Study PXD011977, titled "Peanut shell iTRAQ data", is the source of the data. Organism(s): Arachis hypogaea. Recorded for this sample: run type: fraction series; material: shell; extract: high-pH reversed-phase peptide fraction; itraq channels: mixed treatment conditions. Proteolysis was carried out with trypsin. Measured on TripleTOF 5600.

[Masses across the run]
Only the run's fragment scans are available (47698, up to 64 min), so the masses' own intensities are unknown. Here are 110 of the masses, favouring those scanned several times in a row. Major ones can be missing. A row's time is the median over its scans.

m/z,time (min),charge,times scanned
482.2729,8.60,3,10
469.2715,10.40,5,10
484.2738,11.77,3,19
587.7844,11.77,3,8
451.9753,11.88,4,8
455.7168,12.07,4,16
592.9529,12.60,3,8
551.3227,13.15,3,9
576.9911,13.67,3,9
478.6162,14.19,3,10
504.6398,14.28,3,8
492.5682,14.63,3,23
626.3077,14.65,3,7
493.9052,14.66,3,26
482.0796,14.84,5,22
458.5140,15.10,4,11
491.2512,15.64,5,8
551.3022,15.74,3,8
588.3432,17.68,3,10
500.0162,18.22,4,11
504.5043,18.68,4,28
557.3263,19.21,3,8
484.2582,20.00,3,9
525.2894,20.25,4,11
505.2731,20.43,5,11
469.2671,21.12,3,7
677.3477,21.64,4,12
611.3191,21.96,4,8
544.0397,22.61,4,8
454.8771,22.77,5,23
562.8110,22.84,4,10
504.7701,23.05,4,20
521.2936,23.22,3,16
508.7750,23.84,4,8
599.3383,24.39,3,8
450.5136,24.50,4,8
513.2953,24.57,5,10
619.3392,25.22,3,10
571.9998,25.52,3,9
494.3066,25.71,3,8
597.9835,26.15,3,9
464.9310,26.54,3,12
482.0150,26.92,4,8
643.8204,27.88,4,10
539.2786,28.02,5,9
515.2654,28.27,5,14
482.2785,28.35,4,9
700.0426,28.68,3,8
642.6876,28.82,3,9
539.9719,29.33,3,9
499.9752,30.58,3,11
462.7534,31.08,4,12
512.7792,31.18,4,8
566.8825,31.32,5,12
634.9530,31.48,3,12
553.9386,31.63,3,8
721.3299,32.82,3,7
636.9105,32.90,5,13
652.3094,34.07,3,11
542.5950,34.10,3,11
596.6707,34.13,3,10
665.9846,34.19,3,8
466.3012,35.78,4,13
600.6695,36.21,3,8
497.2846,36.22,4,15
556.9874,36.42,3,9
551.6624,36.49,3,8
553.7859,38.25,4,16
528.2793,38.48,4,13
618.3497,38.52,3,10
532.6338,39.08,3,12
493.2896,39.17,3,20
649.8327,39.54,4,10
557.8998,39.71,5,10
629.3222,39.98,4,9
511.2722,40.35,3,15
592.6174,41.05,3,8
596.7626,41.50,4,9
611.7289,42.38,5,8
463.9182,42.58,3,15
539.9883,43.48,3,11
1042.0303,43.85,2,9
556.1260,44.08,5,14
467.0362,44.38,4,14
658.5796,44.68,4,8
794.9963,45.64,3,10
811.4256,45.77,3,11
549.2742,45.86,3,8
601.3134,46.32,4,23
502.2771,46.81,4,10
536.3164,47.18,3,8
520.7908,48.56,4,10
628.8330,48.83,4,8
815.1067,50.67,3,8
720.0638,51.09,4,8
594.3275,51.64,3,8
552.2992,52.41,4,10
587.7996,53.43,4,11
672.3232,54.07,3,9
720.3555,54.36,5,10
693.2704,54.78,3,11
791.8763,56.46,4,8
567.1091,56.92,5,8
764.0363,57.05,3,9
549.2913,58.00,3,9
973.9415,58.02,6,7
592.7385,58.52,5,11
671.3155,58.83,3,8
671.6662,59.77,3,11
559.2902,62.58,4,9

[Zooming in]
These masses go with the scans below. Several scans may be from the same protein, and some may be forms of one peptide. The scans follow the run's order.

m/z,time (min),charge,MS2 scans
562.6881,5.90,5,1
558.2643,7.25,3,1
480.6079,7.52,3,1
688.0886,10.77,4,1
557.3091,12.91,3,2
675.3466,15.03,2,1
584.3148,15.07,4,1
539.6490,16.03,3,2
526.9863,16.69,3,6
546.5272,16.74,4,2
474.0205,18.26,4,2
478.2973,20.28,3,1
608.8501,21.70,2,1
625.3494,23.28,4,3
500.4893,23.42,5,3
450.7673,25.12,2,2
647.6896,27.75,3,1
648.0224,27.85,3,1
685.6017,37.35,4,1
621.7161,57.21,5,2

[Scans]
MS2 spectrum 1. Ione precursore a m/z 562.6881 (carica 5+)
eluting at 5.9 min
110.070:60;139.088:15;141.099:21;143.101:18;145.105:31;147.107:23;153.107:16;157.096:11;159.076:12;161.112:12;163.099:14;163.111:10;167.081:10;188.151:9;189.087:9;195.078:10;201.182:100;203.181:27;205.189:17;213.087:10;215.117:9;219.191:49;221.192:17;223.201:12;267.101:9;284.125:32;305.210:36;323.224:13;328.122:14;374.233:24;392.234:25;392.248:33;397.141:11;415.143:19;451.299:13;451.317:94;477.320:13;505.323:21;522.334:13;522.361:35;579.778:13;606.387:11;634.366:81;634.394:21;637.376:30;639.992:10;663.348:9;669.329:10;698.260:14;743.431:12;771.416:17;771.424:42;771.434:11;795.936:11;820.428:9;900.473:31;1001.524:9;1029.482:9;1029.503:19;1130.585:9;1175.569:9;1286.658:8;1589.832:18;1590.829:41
ID: (+304.21)-SIEHEEEK(+304.21)PNDSPADAK(+304.21) with an M+1 precursor
How sure: moderate, 75%
Alternative assignments: (+304.21)-SIEHEEEK(+304.21)PN(+0.98)DSPADAK(+304.21), very weak, 20%
The 1 Da shift has two readings: isotope or deamidation.
Fragment matches for the leading candidate: 110.070 -> immonium H | 284.125 -> internal PAD | 305.210 -> intact tag | 392.248 -> b_1 | 451.317 -> y_1 | 477.320 -> a_2 | 505.323 -> b_2 | 522.361 -> y_2 | 579.778 -> b_7^2 | 606.387 -> a_3 | 634.366 -> b_3 | 637.376 -> y_3 | 743.431 -> a_4 | 771.434 -> b_4 | 795.936 -> b_8^2 | 820.428 -> internal EEEK(+304.21) | 900.473 -> b_5 | 1001.524 -> a_6 | 1029.503 -> b_6 | 1590.829 -> b_8

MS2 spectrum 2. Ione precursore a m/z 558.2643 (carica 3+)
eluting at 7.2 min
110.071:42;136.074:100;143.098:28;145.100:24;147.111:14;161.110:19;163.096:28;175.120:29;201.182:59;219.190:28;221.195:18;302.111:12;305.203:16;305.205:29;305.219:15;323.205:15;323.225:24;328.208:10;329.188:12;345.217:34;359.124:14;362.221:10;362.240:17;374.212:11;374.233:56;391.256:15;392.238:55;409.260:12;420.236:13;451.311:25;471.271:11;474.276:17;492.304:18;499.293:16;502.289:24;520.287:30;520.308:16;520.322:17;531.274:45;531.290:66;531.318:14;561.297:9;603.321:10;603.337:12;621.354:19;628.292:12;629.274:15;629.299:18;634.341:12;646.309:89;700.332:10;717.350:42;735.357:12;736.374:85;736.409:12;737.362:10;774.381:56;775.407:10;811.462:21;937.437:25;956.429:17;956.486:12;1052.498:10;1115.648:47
ID: (+304.21)-SQTDYGAN(+0.98)GEGLR
How sure: very strong, 99%
Alternative assignments: -
Fragment matches: 136.074 -> immonium Y | 175.120 -> y_1 | 305.219 -> intact tag | 328.208 -> y_3-NH3 | 345.217 -> y_3 | 359.124 -> internal N(+0.98)GEG | 392.238 -> b_1 | 474.276 -> y_4 | 492.304 -> a_2 | 502.289 -> b_2-H2O | 520.308 -> b_2 | 531.290 -> y_5 | 603.337 -> b_3-H2O | 621.354 -> b_3 | 628.292 -> y_6-H2O | 629.299 -> y_6-NH3 | 646.309 -> y_6 | 700.332 -> y_7-NH3 | 717.350 -> y_7 | 736.374 -> b_4 | 774.381 -> y_8 | 937.437 -> y_9 | 956.486 -> b_6 | 1052.498 -> y_10

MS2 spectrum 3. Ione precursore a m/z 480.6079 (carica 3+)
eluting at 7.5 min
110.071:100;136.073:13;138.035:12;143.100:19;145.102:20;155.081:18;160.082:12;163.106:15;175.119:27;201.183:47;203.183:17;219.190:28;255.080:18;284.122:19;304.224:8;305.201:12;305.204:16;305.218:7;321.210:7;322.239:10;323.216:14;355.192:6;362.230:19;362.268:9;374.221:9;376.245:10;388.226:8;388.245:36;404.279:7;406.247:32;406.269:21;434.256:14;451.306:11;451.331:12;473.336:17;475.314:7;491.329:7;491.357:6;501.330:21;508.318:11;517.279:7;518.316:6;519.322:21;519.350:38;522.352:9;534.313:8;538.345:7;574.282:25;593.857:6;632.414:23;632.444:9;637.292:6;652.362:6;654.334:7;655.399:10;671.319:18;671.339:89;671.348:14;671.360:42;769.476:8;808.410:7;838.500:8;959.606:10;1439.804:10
ID: (+304.21)-TIIHPGEVNR
How sure: very strong, 99%
Alternative assignments: -
Fragment matches: 110.071 -> immonium H | 175.119 -> y_1 | 284.122 -> internal PGE | 305.218 -> intact tag | 376.245 -> b_4-H2O^2 | 388.226 -> y_3 | 406.269 -> b_1 | 491.357 -> a_2 | 501.330 -> b_2-H2O | 517.279 -> y_4 | 519.350 -> b_2 | 574.282 -> y_5 | 632.414 -> b_3 | 654.334 -> y_6-NH3 | 671.348 -> y_6 | 769.476 -> b_4 | 808.410 -> y_7

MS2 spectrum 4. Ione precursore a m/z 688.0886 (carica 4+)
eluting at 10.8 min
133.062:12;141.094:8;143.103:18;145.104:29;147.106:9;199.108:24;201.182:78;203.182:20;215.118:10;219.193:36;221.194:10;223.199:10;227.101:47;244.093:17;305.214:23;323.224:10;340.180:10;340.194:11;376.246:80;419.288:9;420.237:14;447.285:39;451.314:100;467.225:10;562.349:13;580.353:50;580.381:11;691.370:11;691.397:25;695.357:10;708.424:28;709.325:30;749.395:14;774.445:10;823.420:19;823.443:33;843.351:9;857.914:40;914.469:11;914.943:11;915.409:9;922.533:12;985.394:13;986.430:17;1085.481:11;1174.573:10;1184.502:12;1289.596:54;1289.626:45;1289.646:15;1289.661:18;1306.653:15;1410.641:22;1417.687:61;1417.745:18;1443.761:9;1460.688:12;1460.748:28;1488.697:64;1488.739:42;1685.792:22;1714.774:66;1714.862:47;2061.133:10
ID: (+304.21)-AAPTERDEDQAPELVDQEK(+304.21)
How sure: very strong, 99%
Alternative assignments: -
Fragment matches: 199.108 -> internal PT | 227.101 -> internal PE | 244.093 -> internal DQ | 305.214 -> intact tag | 376.246 -> b_1 | 419.288 -> a_2 | 447.285 -> b_2 | 451.314 -> y_1 | 562.349 -> y_2-H2O | 580.353 -> y_2 | 691.397 -> y_3-NH3 | 708.424 -> y_3 | 709.325 -> b_10^2 | 774.445 -> b_5 | 823.443 -> y_4 | 857.914 -> b_13^2 | 914.469 -> b_14^2 | 922.533 -> y_5 | 1174.573 -> b_8 | 1289.626 -> b_9 | 1417.687 -> b_10 | 1443.761 -> y_10-NH3 | 1460.748 -> y_10 | 1488.739 -> b_11 | 1714.862 -> b_13

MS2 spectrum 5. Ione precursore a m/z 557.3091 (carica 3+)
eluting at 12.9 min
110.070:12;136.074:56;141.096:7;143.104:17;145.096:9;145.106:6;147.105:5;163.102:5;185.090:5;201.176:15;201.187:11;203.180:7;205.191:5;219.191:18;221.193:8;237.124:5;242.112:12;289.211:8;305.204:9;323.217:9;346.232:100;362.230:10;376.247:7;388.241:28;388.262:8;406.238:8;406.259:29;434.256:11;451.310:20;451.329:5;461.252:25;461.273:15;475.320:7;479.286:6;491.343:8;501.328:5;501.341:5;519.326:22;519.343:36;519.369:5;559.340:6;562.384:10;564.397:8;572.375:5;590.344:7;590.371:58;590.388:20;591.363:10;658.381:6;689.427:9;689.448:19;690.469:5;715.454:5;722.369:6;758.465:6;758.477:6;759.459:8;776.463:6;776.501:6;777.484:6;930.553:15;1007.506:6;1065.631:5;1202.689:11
ID: (+304.21)-EVSEEEVLK(+304.21)
How sure: strong, 90%
Alternative assignments: -
Fragment matches: 305.204 -> intact tag | 388.241 -> y_4-NH3^2 | 406.259 -> a_1 | 434.256 -> b_1 | 451.310 -> y_1 | 461.273 -> y_5^2 | 564.397 -> y_2 | 1007.506 -> b_6

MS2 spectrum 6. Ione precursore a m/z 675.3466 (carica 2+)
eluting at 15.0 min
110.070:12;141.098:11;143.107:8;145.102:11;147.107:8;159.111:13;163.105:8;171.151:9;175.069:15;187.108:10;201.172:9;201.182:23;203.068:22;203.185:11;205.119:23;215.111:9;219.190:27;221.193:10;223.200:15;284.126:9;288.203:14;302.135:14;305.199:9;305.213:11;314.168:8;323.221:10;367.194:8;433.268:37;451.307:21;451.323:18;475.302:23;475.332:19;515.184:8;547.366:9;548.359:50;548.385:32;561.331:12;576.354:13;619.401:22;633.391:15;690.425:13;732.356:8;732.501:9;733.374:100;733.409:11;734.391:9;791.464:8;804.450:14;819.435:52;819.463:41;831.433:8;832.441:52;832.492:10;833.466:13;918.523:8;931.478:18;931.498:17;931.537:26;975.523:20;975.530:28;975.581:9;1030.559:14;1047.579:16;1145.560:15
ID: (+304.21)-QQGDVVVDSV
How sure: very strong, 99%
Alternative assignments: -
Fragment matches: 187.108 -> y_2-H2O | 205.119 -> y_2 | 302.135 -> y_3-H2O | 305.213 -> intact tag | 314.168 -> internal DVV | 433.268 -> b_1 | 561.331 -> b_2 | 732.356 -> y_7 | 733.374 -> b_4 | 804.450 -> a_5 | 832.441 -> b_5 | 931.498 -> b_6 | 1030.559 -> b_7 | 1145.560 -> b_8

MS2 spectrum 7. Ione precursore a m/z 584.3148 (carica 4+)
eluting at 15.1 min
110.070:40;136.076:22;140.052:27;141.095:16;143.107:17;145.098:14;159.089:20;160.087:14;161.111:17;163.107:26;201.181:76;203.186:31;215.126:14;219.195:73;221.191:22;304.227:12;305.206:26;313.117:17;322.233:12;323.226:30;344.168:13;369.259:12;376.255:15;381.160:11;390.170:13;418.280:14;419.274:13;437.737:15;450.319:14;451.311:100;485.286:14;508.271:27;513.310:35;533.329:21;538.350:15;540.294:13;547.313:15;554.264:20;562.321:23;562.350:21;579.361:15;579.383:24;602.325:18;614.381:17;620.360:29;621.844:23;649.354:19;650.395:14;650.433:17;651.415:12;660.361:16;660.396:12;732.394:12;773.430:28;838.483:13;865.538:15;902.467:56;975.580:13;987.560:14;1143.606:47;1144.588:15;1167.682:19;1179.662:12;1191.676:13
ID: (+304.21)-AHLM(+15.99)EIQVNGGTIAQK(+304.21)
How sure: weak, 50%
Alternative assignments: (+304.21)-AHIM(+15.99)EIQVNGGTIAQK(+304.21), weak, 50%
Leucine and isoleucine cannot be told apart here.
Fragment matches for the leading candidate: 110.070 -> immonium H | 376.255 -> b_1 | 390.170 -> internal LM(+15.99)E | 451.311 -> y_1 | 508.271 -> b_6^2 | 513.310 -> b_2 | 562.350 -> y_2-NH3 | 579.383 -> y_2 | 621.844 -> b_8^2 | 650.395 -> y_3 | 660.396 -> y_10^2 | 773.430 -> b_4 | 902.467 -> b_5 | 1143.606 -> b_7 | 1191.676 -> y_9

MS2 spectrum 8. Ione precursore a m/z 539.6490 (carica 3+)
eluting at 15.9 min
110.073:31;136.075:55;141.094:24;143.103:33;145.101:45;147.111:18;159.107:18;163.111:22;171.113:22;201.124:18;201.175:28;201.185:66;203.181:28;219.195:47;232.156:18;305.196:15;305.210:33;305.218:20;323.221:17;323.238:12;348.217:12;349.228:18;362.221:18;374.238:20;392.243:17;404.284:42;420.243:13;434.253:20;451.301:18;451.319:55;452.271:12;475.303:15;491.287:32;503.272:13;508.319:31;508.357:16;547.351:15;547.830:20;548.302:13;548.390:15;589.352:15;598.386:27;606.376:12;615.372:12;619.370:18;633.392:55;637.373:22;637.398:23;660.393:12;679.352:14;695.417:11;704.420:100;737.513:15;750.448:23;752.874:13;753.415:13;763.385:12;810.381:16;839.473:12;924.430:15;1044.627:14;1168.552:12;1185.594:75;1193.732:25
ID: (+304.21)-VTQAYLEGK(+304.21)
How sure: very strong, 99%
Alternative assignments: -
Fragment matches: 136.075 -> immonium Y | 305.210 -> intact tag | 404.284 -> b_1 | 451.319 -> y_1 | 508.357 -> y_2 | 547.830 -> y_7-H2O^2 | 548.302 -> y_7-NH3^2 | 615.372 -> b_3-H2O | 619.370 -> y_3-H2O | 633.392 -> b_3 | 637.373 -> y_3 | 704.420 -> b_4 | 750.448 -> y_4

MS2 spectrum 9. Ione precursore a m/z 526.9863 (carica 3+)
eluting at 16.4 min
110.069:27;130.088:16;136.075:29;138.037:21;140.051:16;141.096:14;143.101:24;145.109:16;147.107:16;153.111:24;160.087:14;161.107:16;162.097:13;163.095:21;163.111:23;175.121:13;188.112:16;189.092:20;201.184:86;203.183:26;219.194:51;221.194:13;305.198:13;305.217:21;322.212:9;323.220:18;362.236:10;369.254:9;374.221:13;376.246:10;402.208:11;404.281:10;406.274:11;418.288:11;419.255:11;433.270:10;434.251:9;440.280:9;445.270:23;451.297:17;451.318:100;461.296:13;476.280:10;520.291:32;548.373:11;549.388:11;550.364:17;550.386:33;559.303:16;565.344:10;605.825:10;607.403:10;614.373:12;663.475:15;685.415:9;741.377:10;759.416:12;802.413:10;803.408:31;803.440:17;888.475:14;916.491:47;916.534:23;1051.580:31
ID: (+304.21)-GTGPEGLIVK(+304.21)
How sure: very strong, 99%
Alternative assignments: -
Fragment matches: 305.217 -> intact tag | 362.236 -> b_1 | 445.270 -> b_2-H2O | 451.318 -> y_1 | 520.291 -> b_3 | 550.386 -> y_2 | 663.475 -> y_3 | 803.408 -> b_6 | 916.491 -> b_7

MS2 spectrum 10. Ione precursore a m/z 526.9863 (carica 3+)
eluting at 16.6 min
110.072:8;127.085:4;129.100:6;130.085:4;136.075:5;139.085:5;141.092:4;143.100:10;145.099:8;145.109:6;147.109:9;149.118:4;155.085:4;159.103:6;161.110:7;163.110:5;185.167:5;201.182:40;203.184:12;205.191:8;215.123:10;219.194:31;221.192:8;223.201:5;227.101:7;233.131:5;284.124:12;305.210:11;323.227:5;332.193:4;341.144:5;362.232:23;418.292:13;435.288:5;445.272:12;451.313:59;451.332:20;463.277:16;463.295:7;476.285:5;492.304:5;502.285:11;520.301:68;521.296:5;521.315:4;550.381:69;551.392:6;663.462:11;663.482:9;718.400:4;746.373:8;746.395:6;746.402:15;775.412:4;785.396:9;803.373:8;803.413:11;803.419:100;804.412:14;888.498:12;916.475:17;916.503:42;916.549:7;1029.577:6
The same precursor as scan 9 and at about the same time. The peaks in common include scan 9's b_1, b_3, b_6, b_7, y_1, y_2 and y_3.
ID: (+304.21)-GTGPEGLIVK(+304.21)
How sure: very strong, 99%
Alternative assignments: -
Fragment matches: 227.101 -> internal PE | 284.124 -> internal GPE | 305.210 -> intact tag | 341.144 -> internal GPEG | 362.232 -> b_1 | 435.288 -> a_2 | 445.272 -> b_2-H2O | 451.313 -> y_1 | 463.277 -> b_2 | 492.304 -> a_3 | 502.285 -> b_3-H2O | 520.301 -> b_3 | 521.296 -> b_3 M+1 | 521.315 -> prec-NH3^3 | 550.381 -> y_2 | 551.392 -> y_2 M+1 | 663.462 -> y_3 | 718.400 -> a_5 | 746.402 -> b_5 | 775.412 -> a_6 | 785.396 -> b_6-H2O | 803.419 -> b_6 | 804.412 -> b_6 M+1 | 888.498 -> a_7 | 916.503 -> b_7 | 1029.577 -> b_8

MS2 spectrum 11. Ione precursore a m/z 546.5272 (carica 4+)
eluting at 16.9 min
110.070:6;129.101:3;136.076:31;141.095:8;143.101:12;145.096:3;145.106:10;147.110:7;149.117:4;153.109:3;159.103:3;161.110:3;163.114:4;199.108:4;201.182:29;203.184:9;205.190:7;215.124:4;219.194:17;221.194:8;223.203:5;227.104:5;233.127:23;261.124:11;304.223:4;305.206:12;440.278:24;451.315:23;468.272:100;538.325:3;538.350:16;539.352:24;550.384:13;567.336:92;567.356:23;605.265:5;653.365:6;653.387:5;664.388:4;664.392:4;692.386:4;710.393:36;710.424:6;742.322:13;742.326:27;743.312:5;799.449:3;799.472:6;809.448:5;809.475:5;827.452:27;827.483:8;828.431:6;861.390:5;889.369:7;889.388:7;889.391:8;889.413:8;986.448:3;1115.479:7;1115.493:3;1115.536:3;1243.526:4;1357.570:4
ID: HFRGEDFPEQNYIVK(+304.21)
How sure: strong, 90%
Alternative assignments: -
Fragment matches: 110.070 -> immonium H | 136.076 -> immonium Y | 305.206 -> intact tag | 451.315 -> y_1 | 550.384 -> y_2 | 742.326 -> b_6 | 861.390 -> a_7 | 889.391 -> b_7 | 986.448 -> b_8 | 1115.493 -> b_9 | 1243.526 -> b_10 | 1357.570 -> b_11

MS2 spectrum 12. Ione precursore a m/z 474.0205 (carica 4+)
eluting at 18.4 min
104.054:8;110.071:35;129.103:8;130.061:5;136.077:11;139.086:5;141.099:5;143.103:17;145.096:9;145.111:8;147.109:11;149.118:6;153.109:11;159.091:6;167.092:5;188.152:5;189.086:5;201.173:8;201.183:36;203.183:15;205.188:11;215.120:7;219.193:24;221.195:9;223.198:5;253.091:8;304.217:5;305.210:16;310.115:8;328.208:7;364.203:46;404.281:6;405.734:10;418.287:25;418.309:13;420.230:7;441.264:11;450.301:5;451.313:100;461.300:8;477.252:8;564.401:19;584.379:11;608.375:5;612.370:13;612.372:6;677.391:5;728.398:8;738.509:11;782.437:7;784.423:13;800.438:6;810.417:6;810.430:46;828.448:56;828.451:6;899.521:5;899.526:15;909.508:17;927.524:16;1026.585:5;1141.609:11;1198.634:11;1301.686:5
ID: (+304.21)-LGHDTVVDGMIK(+304.21)
How sure: very strong, 99%
Alternative assignments: -
Fragment matches: 104.054 -> immonium M | 110.071 -> immonium H | 253.091 -> internal HD | 305.210 -> intact tag | 310.115 -> internal GHD | 364.203 -> b_4^2 | 418.287 -> b_1 | 451.313 -> y_1 | 564.401 -> y_2 | 584.379 -> a_3 | 612.372 -> b_3 | 810.430 -> b_5-H2O | 828.451 -> b_5 | 899.521 -> a_6 | 909.508 -> b_6-H2O | 927.524 -> b_6 | 1026.585 -> b_7 | 1141.609 -> b_8 | 1198.634 -> b_9

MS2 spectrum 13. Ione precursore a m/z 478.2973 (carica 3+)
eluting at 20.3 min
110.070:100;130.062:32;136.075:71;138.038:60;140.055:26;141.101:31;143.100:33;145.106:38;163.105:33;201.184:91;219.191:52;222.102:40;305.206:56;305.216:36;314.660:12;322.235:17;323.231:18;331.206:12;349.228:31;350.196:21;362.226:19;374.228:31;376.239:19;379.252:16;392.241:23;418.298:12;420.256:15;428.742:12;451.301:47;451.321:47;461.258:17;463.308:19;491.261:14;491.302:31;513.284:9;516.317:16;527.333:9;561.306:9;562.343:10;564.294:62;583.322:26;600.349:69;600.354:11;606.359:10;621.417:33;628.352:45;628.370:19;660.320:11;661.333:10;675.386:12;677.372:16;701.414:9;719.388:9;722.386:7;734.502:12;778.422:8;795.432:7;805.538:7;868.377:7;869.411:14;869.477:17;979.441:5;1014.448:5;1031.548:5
ID: (+304.21)-WHALGIK(+304.21)
How sure: very strong, 99%
Alternative assignments: -
Fragment matches: 110.070 -> immonium H | 305.206 -> intact tag | 350.196 -> b_3^2 | 451.321 -> y_1 | 463.308 -> a_1 | 491.302 -> b_1 | 600.354 -> a_2 | 621.417 -> y_3 | 628.352 -> b_2 | 734.502 -> y_4 | 805.538 -> y_5 | 869.477 -> b_5

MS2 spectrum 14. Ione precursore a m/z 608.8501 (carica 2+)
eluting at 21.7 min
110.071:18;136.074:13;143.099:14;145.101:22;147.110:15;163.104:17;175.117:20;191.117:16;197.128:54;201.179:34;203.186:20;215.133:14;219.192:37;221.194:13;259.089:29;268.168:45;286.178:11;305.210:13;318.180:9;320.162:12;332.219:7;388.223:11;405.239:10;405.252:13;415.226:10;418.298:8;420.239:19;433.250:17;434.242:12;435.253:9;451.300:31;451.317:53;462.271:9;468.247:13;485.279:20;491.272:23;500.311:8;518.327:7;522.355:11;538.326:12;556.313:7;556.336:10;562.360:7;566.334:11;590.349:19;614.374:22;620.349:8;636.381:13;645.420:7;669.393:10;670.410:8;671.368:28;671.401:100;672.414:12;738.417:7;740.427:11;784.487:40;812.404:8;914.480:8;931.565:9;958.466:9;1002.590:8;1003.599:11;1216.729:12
ID: LTAFLGYK(+304.21)
How sure: very strong, 99%
Alternative assignments: -
Fragment matches: 136.074 -> immonium Y | 197.128 -> b_2-H2O | 215.133 -> b_2 | 268.168 -> b_3-H2O | 286.178 -> b_3 | 305.210 -> intact tag | 318.180 -> internal FLG | 320.162 -> internal TAF | 405.252 -> a_4 | 415.226 -> b_4-H2O | 433.250 -> b_4 | 451.317 -> y_1 | 614.374 -> y_2 | 671.401 -> y_3 | 672.414 -> y_3 M+1 | 784.487 -> y_4 | 931.565 -> y_5 | 1002.590 -> y_6 | 1216.729 -> prec

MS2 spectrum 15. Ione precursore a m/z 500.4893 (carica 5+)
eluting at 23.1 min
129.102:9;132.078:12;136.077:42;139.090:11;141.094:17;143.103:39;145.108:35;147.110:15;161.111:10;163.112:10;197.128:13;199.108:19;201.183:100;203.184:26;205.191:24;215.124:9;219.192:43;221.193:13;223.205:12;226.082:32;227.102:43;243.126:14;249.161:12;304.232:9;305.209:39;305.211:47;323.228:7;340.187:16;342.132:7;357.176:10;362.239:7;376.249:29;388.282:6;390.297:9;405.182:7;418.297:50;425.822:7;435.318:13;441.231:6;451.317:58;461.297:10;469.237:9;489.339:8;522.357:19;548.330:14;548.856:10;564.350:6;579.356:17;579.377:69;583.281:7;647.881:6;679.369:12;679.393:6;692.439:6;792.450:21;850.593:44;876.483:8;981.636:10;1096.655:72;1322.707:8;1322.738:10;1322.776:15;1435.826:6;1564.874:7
ID: (+304.21)-LK(+304.21)MDPELENQIGAK(+304.21)
How sure: very strong, 99%
Alternative assignments: -
Fragment matches: 305.211 -> intact tag | 340.187 -> internal PEL | 342.132 -> internal DPE | 357.176 -> internal LEN | 390.297 -> a_1 | 418.297 -> b_1 | 451.317 -> y_1 | 522.357 -> y_2 | 579.377 -> y_3 | 679.369 -> internal K(+304.21)MD | 692.439 -> y_4 | 850.593 -> b_2 | 981.636 -> b_3 | 1096.655 -> b_4 | 1322.776 -> b_6 | 1435.826 -> b_7 | 1564.874 -> b_8

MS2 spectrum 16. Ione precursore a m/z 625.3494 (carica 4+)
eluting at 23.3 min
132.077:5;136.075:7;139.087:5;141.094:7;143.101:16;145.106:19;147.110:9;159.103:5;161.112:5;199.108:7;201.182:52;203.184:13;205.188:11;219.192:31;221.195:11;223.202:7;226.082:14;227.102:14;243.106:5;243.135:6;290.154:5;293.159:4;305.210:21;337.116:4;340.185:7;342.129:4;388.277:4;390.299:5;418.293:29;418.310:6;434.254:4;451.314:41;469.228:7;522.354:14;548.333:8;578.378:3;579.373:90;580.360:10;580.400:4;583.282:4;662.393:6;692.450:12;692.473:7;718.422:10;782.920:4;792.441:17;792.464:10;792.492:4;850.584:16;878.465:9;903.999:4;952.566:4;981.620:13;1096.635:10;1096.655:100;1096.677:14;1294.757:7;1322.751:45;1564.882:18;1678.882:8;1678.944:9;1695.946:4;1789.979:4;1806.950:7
The same neutral mass as scan 15, at another charge and at about the same time. Shared peaks include that scan's b_3, b_4, b_6, b_8, y_1, y_2, y_3 and y_4.
ID: (+304.21)-LK(+304.21)MDPELENQIGAK(+304.21)
How sure: very strong, 99%
Alternative assignments: -
Fragment matches: 199.108 -> internal PE-CO | 227.102 -> internal PE | 243.106 -> internal NQ | 243.135 -> internal EL | 305.210 -> intact tag | 340.185 -> internal PEL | 342.129 -> internal DPE | 390.299 -> a_1 | 418.293 -> b_1 | 451.314 -> y_1 | 469.228 -> internal PELE | 522.354 -> y_2 | 579.373 -> y_3 | 692.450 -> y_4 | 718.422 -> b_7^2 | 782.920 -> b_8^2 | 850.584 -> b_2 | 903.999 -> b_10^2 | 981.620 -> b_3 | 1096.655 -> b_4 | 1294.757 -> a_6 | 1322.751 -> b_6 | 1564.882 -> b_8 | 1678.944 -> b_9 | 1789.979 -> b_10-NH3 | 1806.950 -> b_10

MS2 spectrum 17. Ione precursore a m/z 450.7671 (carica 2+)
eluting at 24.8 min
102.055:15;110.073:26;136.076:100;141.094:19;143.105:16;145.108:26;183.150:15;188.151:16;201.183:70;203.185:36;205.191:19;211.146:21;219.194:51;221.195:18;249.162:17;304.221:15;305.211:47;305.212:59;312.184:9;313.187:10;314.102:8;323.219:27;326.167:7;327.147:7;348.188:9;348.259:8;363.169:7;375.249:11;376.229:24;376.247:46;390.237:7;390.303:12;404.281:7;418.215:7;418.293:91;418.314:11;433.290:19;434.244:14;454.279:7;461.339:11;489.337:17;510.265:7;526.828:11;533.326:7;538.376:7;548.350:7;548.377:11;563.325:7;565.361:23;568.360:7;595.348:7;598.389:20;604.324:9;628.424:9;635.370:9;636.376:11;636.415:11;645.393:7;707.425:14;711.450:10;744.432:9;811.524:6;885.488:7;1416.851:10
ID: no reliable match

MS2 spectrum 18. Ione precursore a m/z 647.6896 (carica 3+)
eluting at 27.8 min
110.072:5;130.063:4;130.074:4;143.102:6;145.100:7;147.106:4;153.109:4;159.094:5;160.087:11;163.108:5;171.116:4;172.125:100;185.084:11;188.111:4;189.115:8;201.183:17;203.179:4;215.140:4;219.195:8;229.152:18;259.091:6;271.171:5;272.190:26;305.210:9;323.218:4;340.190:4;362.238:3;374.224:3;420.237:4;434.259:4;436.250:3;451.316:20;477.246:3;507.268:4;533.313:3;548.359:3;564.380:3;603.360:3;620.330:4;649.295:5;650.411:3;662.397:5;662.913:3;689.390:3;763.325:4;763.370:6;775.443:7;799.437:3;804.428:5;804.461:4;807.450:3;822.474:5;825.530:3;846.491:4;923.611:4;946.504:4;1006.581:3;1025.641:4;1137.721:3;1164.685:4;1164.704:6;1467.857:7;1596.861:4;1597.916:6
ID: (+304.21)-DSLTTLAVDAAQK(+304.21)
How sure: strong, 90%
Alternative assignments: -
Fragment matches: 305.210 -> intact tag | 420.237 -> b_1 | 451.316 -> y_1 | 507.268 -> b_2 | 650.411 -> y_3 | 804.428 -> b_5-H2O

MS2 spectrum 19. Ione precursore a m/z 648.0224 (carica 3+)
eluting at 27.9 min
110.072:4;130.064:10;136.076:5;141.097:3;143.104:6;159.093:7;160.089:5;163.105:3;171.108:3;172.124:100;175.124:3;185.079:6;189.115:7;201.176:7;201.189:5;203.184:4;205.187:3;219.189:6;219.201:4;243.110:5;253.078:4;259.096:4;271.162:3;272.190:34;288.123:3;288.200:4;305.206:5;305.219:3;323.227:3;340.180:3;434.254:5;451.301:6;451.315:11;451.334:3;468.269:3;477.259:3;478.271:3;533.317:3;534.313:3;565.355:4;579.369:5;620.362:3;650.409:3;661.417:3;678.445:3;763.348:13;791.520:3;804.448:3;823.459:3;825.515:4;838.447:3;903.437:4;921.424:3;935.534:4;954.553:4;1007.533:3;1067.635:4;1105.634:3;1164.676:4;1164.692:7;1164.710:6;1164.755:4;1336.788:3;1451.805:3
ID: (+304.21)-DSLTTLAVDAAQK(+304.21) with an M+1 precursor
How sure: weak, 55%
Alternative assignments: -
Fragment matches: 305.206 -> intact tag | 451.315 -> y_1 | 468.269 -> y_6^2 | 579.369 -> y_2 | 620.362 -> b_3 | 650.409 -> y_3 | 804.448 -> b_5-H2O | 935.534 -> b_6 | 1105.634 -> b_8

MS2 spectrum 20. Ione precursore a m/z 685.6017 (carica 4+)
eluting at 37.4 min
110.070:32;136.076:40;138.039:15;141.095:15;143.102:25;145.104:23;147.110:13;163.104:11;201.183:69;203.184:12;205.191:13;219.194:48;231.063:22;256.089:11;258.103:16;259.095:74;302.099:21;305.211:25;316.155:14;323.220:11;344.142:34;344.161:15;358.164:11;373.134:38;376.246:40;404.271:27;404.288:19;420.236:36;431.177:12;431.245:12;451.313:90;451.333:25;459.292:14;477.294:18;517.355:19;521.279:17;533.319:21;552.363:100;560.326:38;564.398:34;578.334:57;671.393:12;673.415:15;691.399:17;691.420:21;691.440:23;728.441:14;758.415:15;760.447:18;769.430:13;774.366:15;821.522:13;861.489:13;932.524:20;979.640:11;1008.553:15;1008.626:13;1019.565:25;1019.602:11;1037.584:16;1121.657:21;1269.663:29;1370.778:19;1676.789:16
ID: (+304.21)-DLHVASNIDYDEEISAVLK(+304.21)
How sure: very strong, 99%
Alternative assignments: -
Fragment matches: 110.070 -> immonium H | 136.076 -> immonium Y | 305.211 -> intact tag | 420.236 -> b_1 | 451.313 -> y_1 | 459.292 -> y_6-NH3^2 | 521.279 -> b_7^2 | 533.319 -> b_2 | 564.398 -> y_2 | 769.430 -> b_4 | 774.366 -> b_11^2 | 821.522 -> y_5 | 1269.663 -> b_9 | 1676.789 -> b_12

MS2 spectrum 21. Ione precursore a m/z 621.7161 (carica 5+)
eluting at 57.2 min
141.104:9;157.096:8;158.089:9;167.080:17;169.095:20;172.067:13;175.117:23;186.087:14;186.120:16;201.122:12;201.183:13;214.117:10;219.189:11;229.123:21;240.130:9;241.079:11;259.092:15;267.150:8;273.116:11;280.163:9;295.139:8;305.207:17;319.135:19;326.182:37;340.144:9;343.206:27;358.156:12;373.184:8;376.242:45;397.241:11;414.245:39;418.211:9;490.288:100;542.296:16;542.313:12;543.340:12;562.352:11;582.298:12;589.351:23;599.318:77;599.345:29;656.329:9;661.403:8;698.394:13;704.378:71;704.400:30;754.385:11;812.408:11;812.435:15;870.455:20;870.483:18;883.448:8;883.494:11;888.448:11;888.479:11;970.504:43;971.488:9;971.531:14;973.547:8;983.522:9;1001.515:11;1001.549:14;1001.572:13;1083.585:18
ID: (+304.21)-ANVDPSLVEEVFFGNVISANVGQAPAR
How sure: very strong, 99%
Alternative assignments: -
Fragment matches: 141.104 -> internal AP-CO | 157.096 -> internal VG | 158.089 -> y_1-NH3 | 169.095 -> internal AP | 172.067 -> internal GN | 175.117 -> y_1 | 186.087 -> internal AN | 186.120 -> internal NV-CO | 201.122 -> internal SL | 214.117 -> internal NV | 229.123 -> y_2-NH3 | 240.130 -> internal APA | 241.079 -> internal EE-H2O | 259.092 -> internal EE | 267.150 -> internal FF-CO | 273.116 -> internal SAN | 295.139 -> internal FF | 305.207 -> intact tag | 319.135 -> internal FGN | 326.182 -> y_3-NH3 | 340.144 -> internal VEE-H2O | 343.206 -> y_3 | 358.156 -> internal VEE | 376.242 -> b_1 | 397.241 -> internal PSLV | 414.245 -> y_4 | 418.211 -> internal FGNV | 490.288 -> b_2 | 542.296 -> y_11^2 | 542.313 -> y_5 | 582.298 -> y_6-NH3 | 589.351 -> b_3 | 599.318 -> y_6 | 698.394 -> y_7 | 704.378 -> b_4 | 812.435 -> y_8 | 870.455 -> b_6-H2O | 883.448 -> y_9 | 888.479 -> b_6 | 970.504 -> y_10 | 973.547 -> a_7 | 983.522 -> b_7-H2O | 1001.549 -> b_7 | 1083.585 -> y_11

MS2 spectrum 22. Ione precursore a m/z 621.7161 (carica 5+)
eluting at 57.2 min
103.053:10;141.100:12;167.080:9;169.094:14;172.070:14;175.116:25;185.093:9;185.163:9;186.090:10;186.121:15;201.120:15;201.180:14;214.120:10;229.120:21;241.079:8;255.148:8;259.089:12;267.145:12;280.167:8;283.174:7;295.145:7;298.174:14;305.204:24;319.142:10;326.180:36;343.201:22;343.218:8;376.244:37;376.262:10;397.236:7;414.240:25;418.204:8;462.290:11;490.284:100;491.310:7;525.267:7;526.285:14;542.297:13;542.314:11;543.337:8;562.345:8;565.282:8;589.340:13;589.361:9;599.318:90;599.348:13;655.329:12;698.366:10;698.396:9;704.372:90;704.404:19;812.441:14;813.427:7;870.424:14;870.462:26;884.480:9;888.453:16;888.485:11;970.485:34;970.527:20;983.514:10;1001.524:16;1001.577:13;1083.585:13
The same precursor as scan 21 and at about the same time. The peaks in common include that scan's b_6, y_1, y_3, y_4, y_6, y_7, y_8 and y_11.
ID: (+304.21)-ANVDPSLVEEVFFGNVISANVGQAPAR
How sure: very strong, 99%
Alternative assignments: -
Fragment matches: 141.100 -> internal AP-CO | 167.080 -> internal PS-H2O | 169.094 -> internal AP | 172.070 -> internal GN | 175.116 -> y_1 | 185.093 -> internal PS | 186.090 -> internal AN | 186.121 -> internal NV-CO | 201.120 -> internal SL | 214.120 -> internal NV | 229.120 -> y_2-NH3 | 241.079 -> internal EE-H2O | 259.089 -> internal EE | 267.145 -> internal FF-CO | 280.167 -> internal PSL-H2O | 295.145 -> internal FF | 298.174 -> internal PSL | 319.142 -> internal FGN | 326.180 -> y_3-NH3 | 343.201 -> y_3 | 376.244 -> b_1 | 397.236 -> internal PSLV | 414.240 -> y_4 | 418.204 -> internal FGNV | 462.290 -> a_2 | 490.284 -> b_2 | 525.267 -> y_5-NH3 | 526.285 -> internal PSLVE | 542.297 -> y_5 | 589.361 -> b_3 | 599.318 -> y_6 | 655.329 -> internal PSLVEE | 698.396 -> y_7 | 704.404 -> b_4 | 812.441 -> y_8 | 870.462 -> b_6-H2O | 888.485 -> b_6 | 970.527 -> y_10 | 983.514 -> b_7-H2O | 1001.577 -> b_7 | 1083.585 -> y_11

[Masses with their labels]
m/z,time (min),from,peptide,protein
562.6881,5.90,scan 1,(+304.21)-SIEHEEEK(+304.21)PNDSPADAK(+304.21) with an M+1 precursor (uncertain),Uncharacterized protein (A0A445BLD8)
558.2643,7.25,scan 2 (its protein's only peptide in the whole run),(+304.21)-SQTDYGAN(+0.98)GEGLR,FYVE-type domain-containing protein (A0A444ZAX7) (rests on one peptide)
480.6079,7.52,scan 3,(+304.21)-TIIHPGEVNR,Histone-binding protein RBBP4-like N-terminal domain-containing protein (A0A445EPA4)
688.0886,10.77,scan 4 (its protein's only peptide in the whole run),(+304.21)-AAPTERDEDQAPELVDQEK(+304.21),RRM domain-containing protein (A0A444WVN4) (rests on one peptide)
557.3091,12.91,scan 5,(+304.21)-EVSEEEVLK(+304.21),Uncharacterized protein (A0A445BLD8)
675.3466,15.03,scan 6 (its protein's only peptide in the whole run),(+304.21)-QQGDVVVDSV,MSP domain-containing protein (A0A445E840) (rests on one peptide)
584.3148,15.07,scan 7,(+304.21)-AHLM(+15.99)EIQVNGGTIAQK(+304.21) (I or L uncertain),60S ribosomal protein L3 (A0A444ZTC6)
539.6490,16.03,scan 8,(+304.21)-VTQAYLEGK(+304.21),Probable bifunctional methylthioribulose-1-phosphate dehydratase/enolase-phosphatase E1 (A0A445BZD9)
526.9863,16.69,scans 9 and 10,(+304.21)-GTGPEGLIVK(+304.21),Acetyltransferase component of pyruvate dehydrogenase complex (A0A444XGN0)
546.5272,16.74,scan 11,HFRGEDFPEQNYIVK(+304.21),"Formate dehydrogenase, mitochondrial (A0A444Z225)"
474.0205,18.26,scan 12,(+304.21)-LGHDTVVDGMIK(+304.21),ACAT
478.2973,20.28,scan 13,(+304.21)-WHALGIK(+304.21),Probable bifunctional methylthioribulose-1-phosphate dehydratase/enolase-phosphatase E1 (A0A445BZD9)
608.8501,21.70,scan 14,LTAFLGYK(+304.21),60S ribosomal protein L3 (A0A444ZTC6)
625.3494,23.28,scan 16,(+304.21)-LK(+304.21)MDPELENQIGAK(+304.21),"Formate dehydrogenase, mitochondrial (A0A444Z225)"
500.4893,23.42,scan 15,(+304.21)-LK(+304.21)MDPELENQIGAK(+304.21),"Formate dehydrogenase, mitochondrial (A0A444Z225)"
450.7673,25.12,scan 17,no label,-
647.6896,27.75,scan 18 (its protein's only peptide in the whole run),(+304.21)-DSLTTLAVDAAQK(+304.21),beta-ketoacyl-[acyl-carrier-protein] synthase III (A0A444XBR6) (rests on one peptide)
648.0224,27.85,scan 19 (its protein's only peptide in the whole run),(+304.21)-DSLTTLAVDAAQK(+304.21) with an M+1 precursor (uncertain),"beta-ketoacyl-[acyl-carrier-protein] synthase III (A0A444XBR6), if the peptide is right (rests on one peptide)"
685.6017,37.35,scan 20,(+304.21)-DLHVASNIDYDEEISAVLK(+304.21),STI1 domain-containing protein (A0A445ERB3)
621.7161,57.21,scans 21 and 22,(+304.21)-ANVDPSLVEEVFFGNVISANVGQAPAR,ACAT

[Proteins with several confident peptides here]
- Scans 1 and 5: 2 peptides of Uncharacterized protein (Ahy_A09g045038, A0A445BLD8). These scans cover residues 71-87 and 335-343 of its 759 residues.
- Scans 7 and 14: 2 peptides of 60S ribosomal protein L3 (Ahy_A03g010502, A0A444ZTC6). These scans cover residues 43-50 and 179-194 of its 389 residues.
- Scans 8 and 13: 2 peptides of Probable bifunctional methylthioribulose-1-phosphate dehydratase/enolase-phosphatase E1 (Ahy_A08g040279, A0A445BZD9). These scans cover residues 15-23 and 410-416 of its 522 residues.
- Scans 11, 15 and 16: 2 peptides of Formate dehydrogenase, mitochondrial (Ahy_A05g022553, A0A444Z225). These scans cover residues 228-241 and 360-374 of its 383 residues.
- Scans 12, 21 and 22: 2 peptides of Acetoacetyl-coenzyme A thiolase (ACAT, A0A0R4UZT6). These scans cover residues 51-77 and 144-155 of its 404 residues.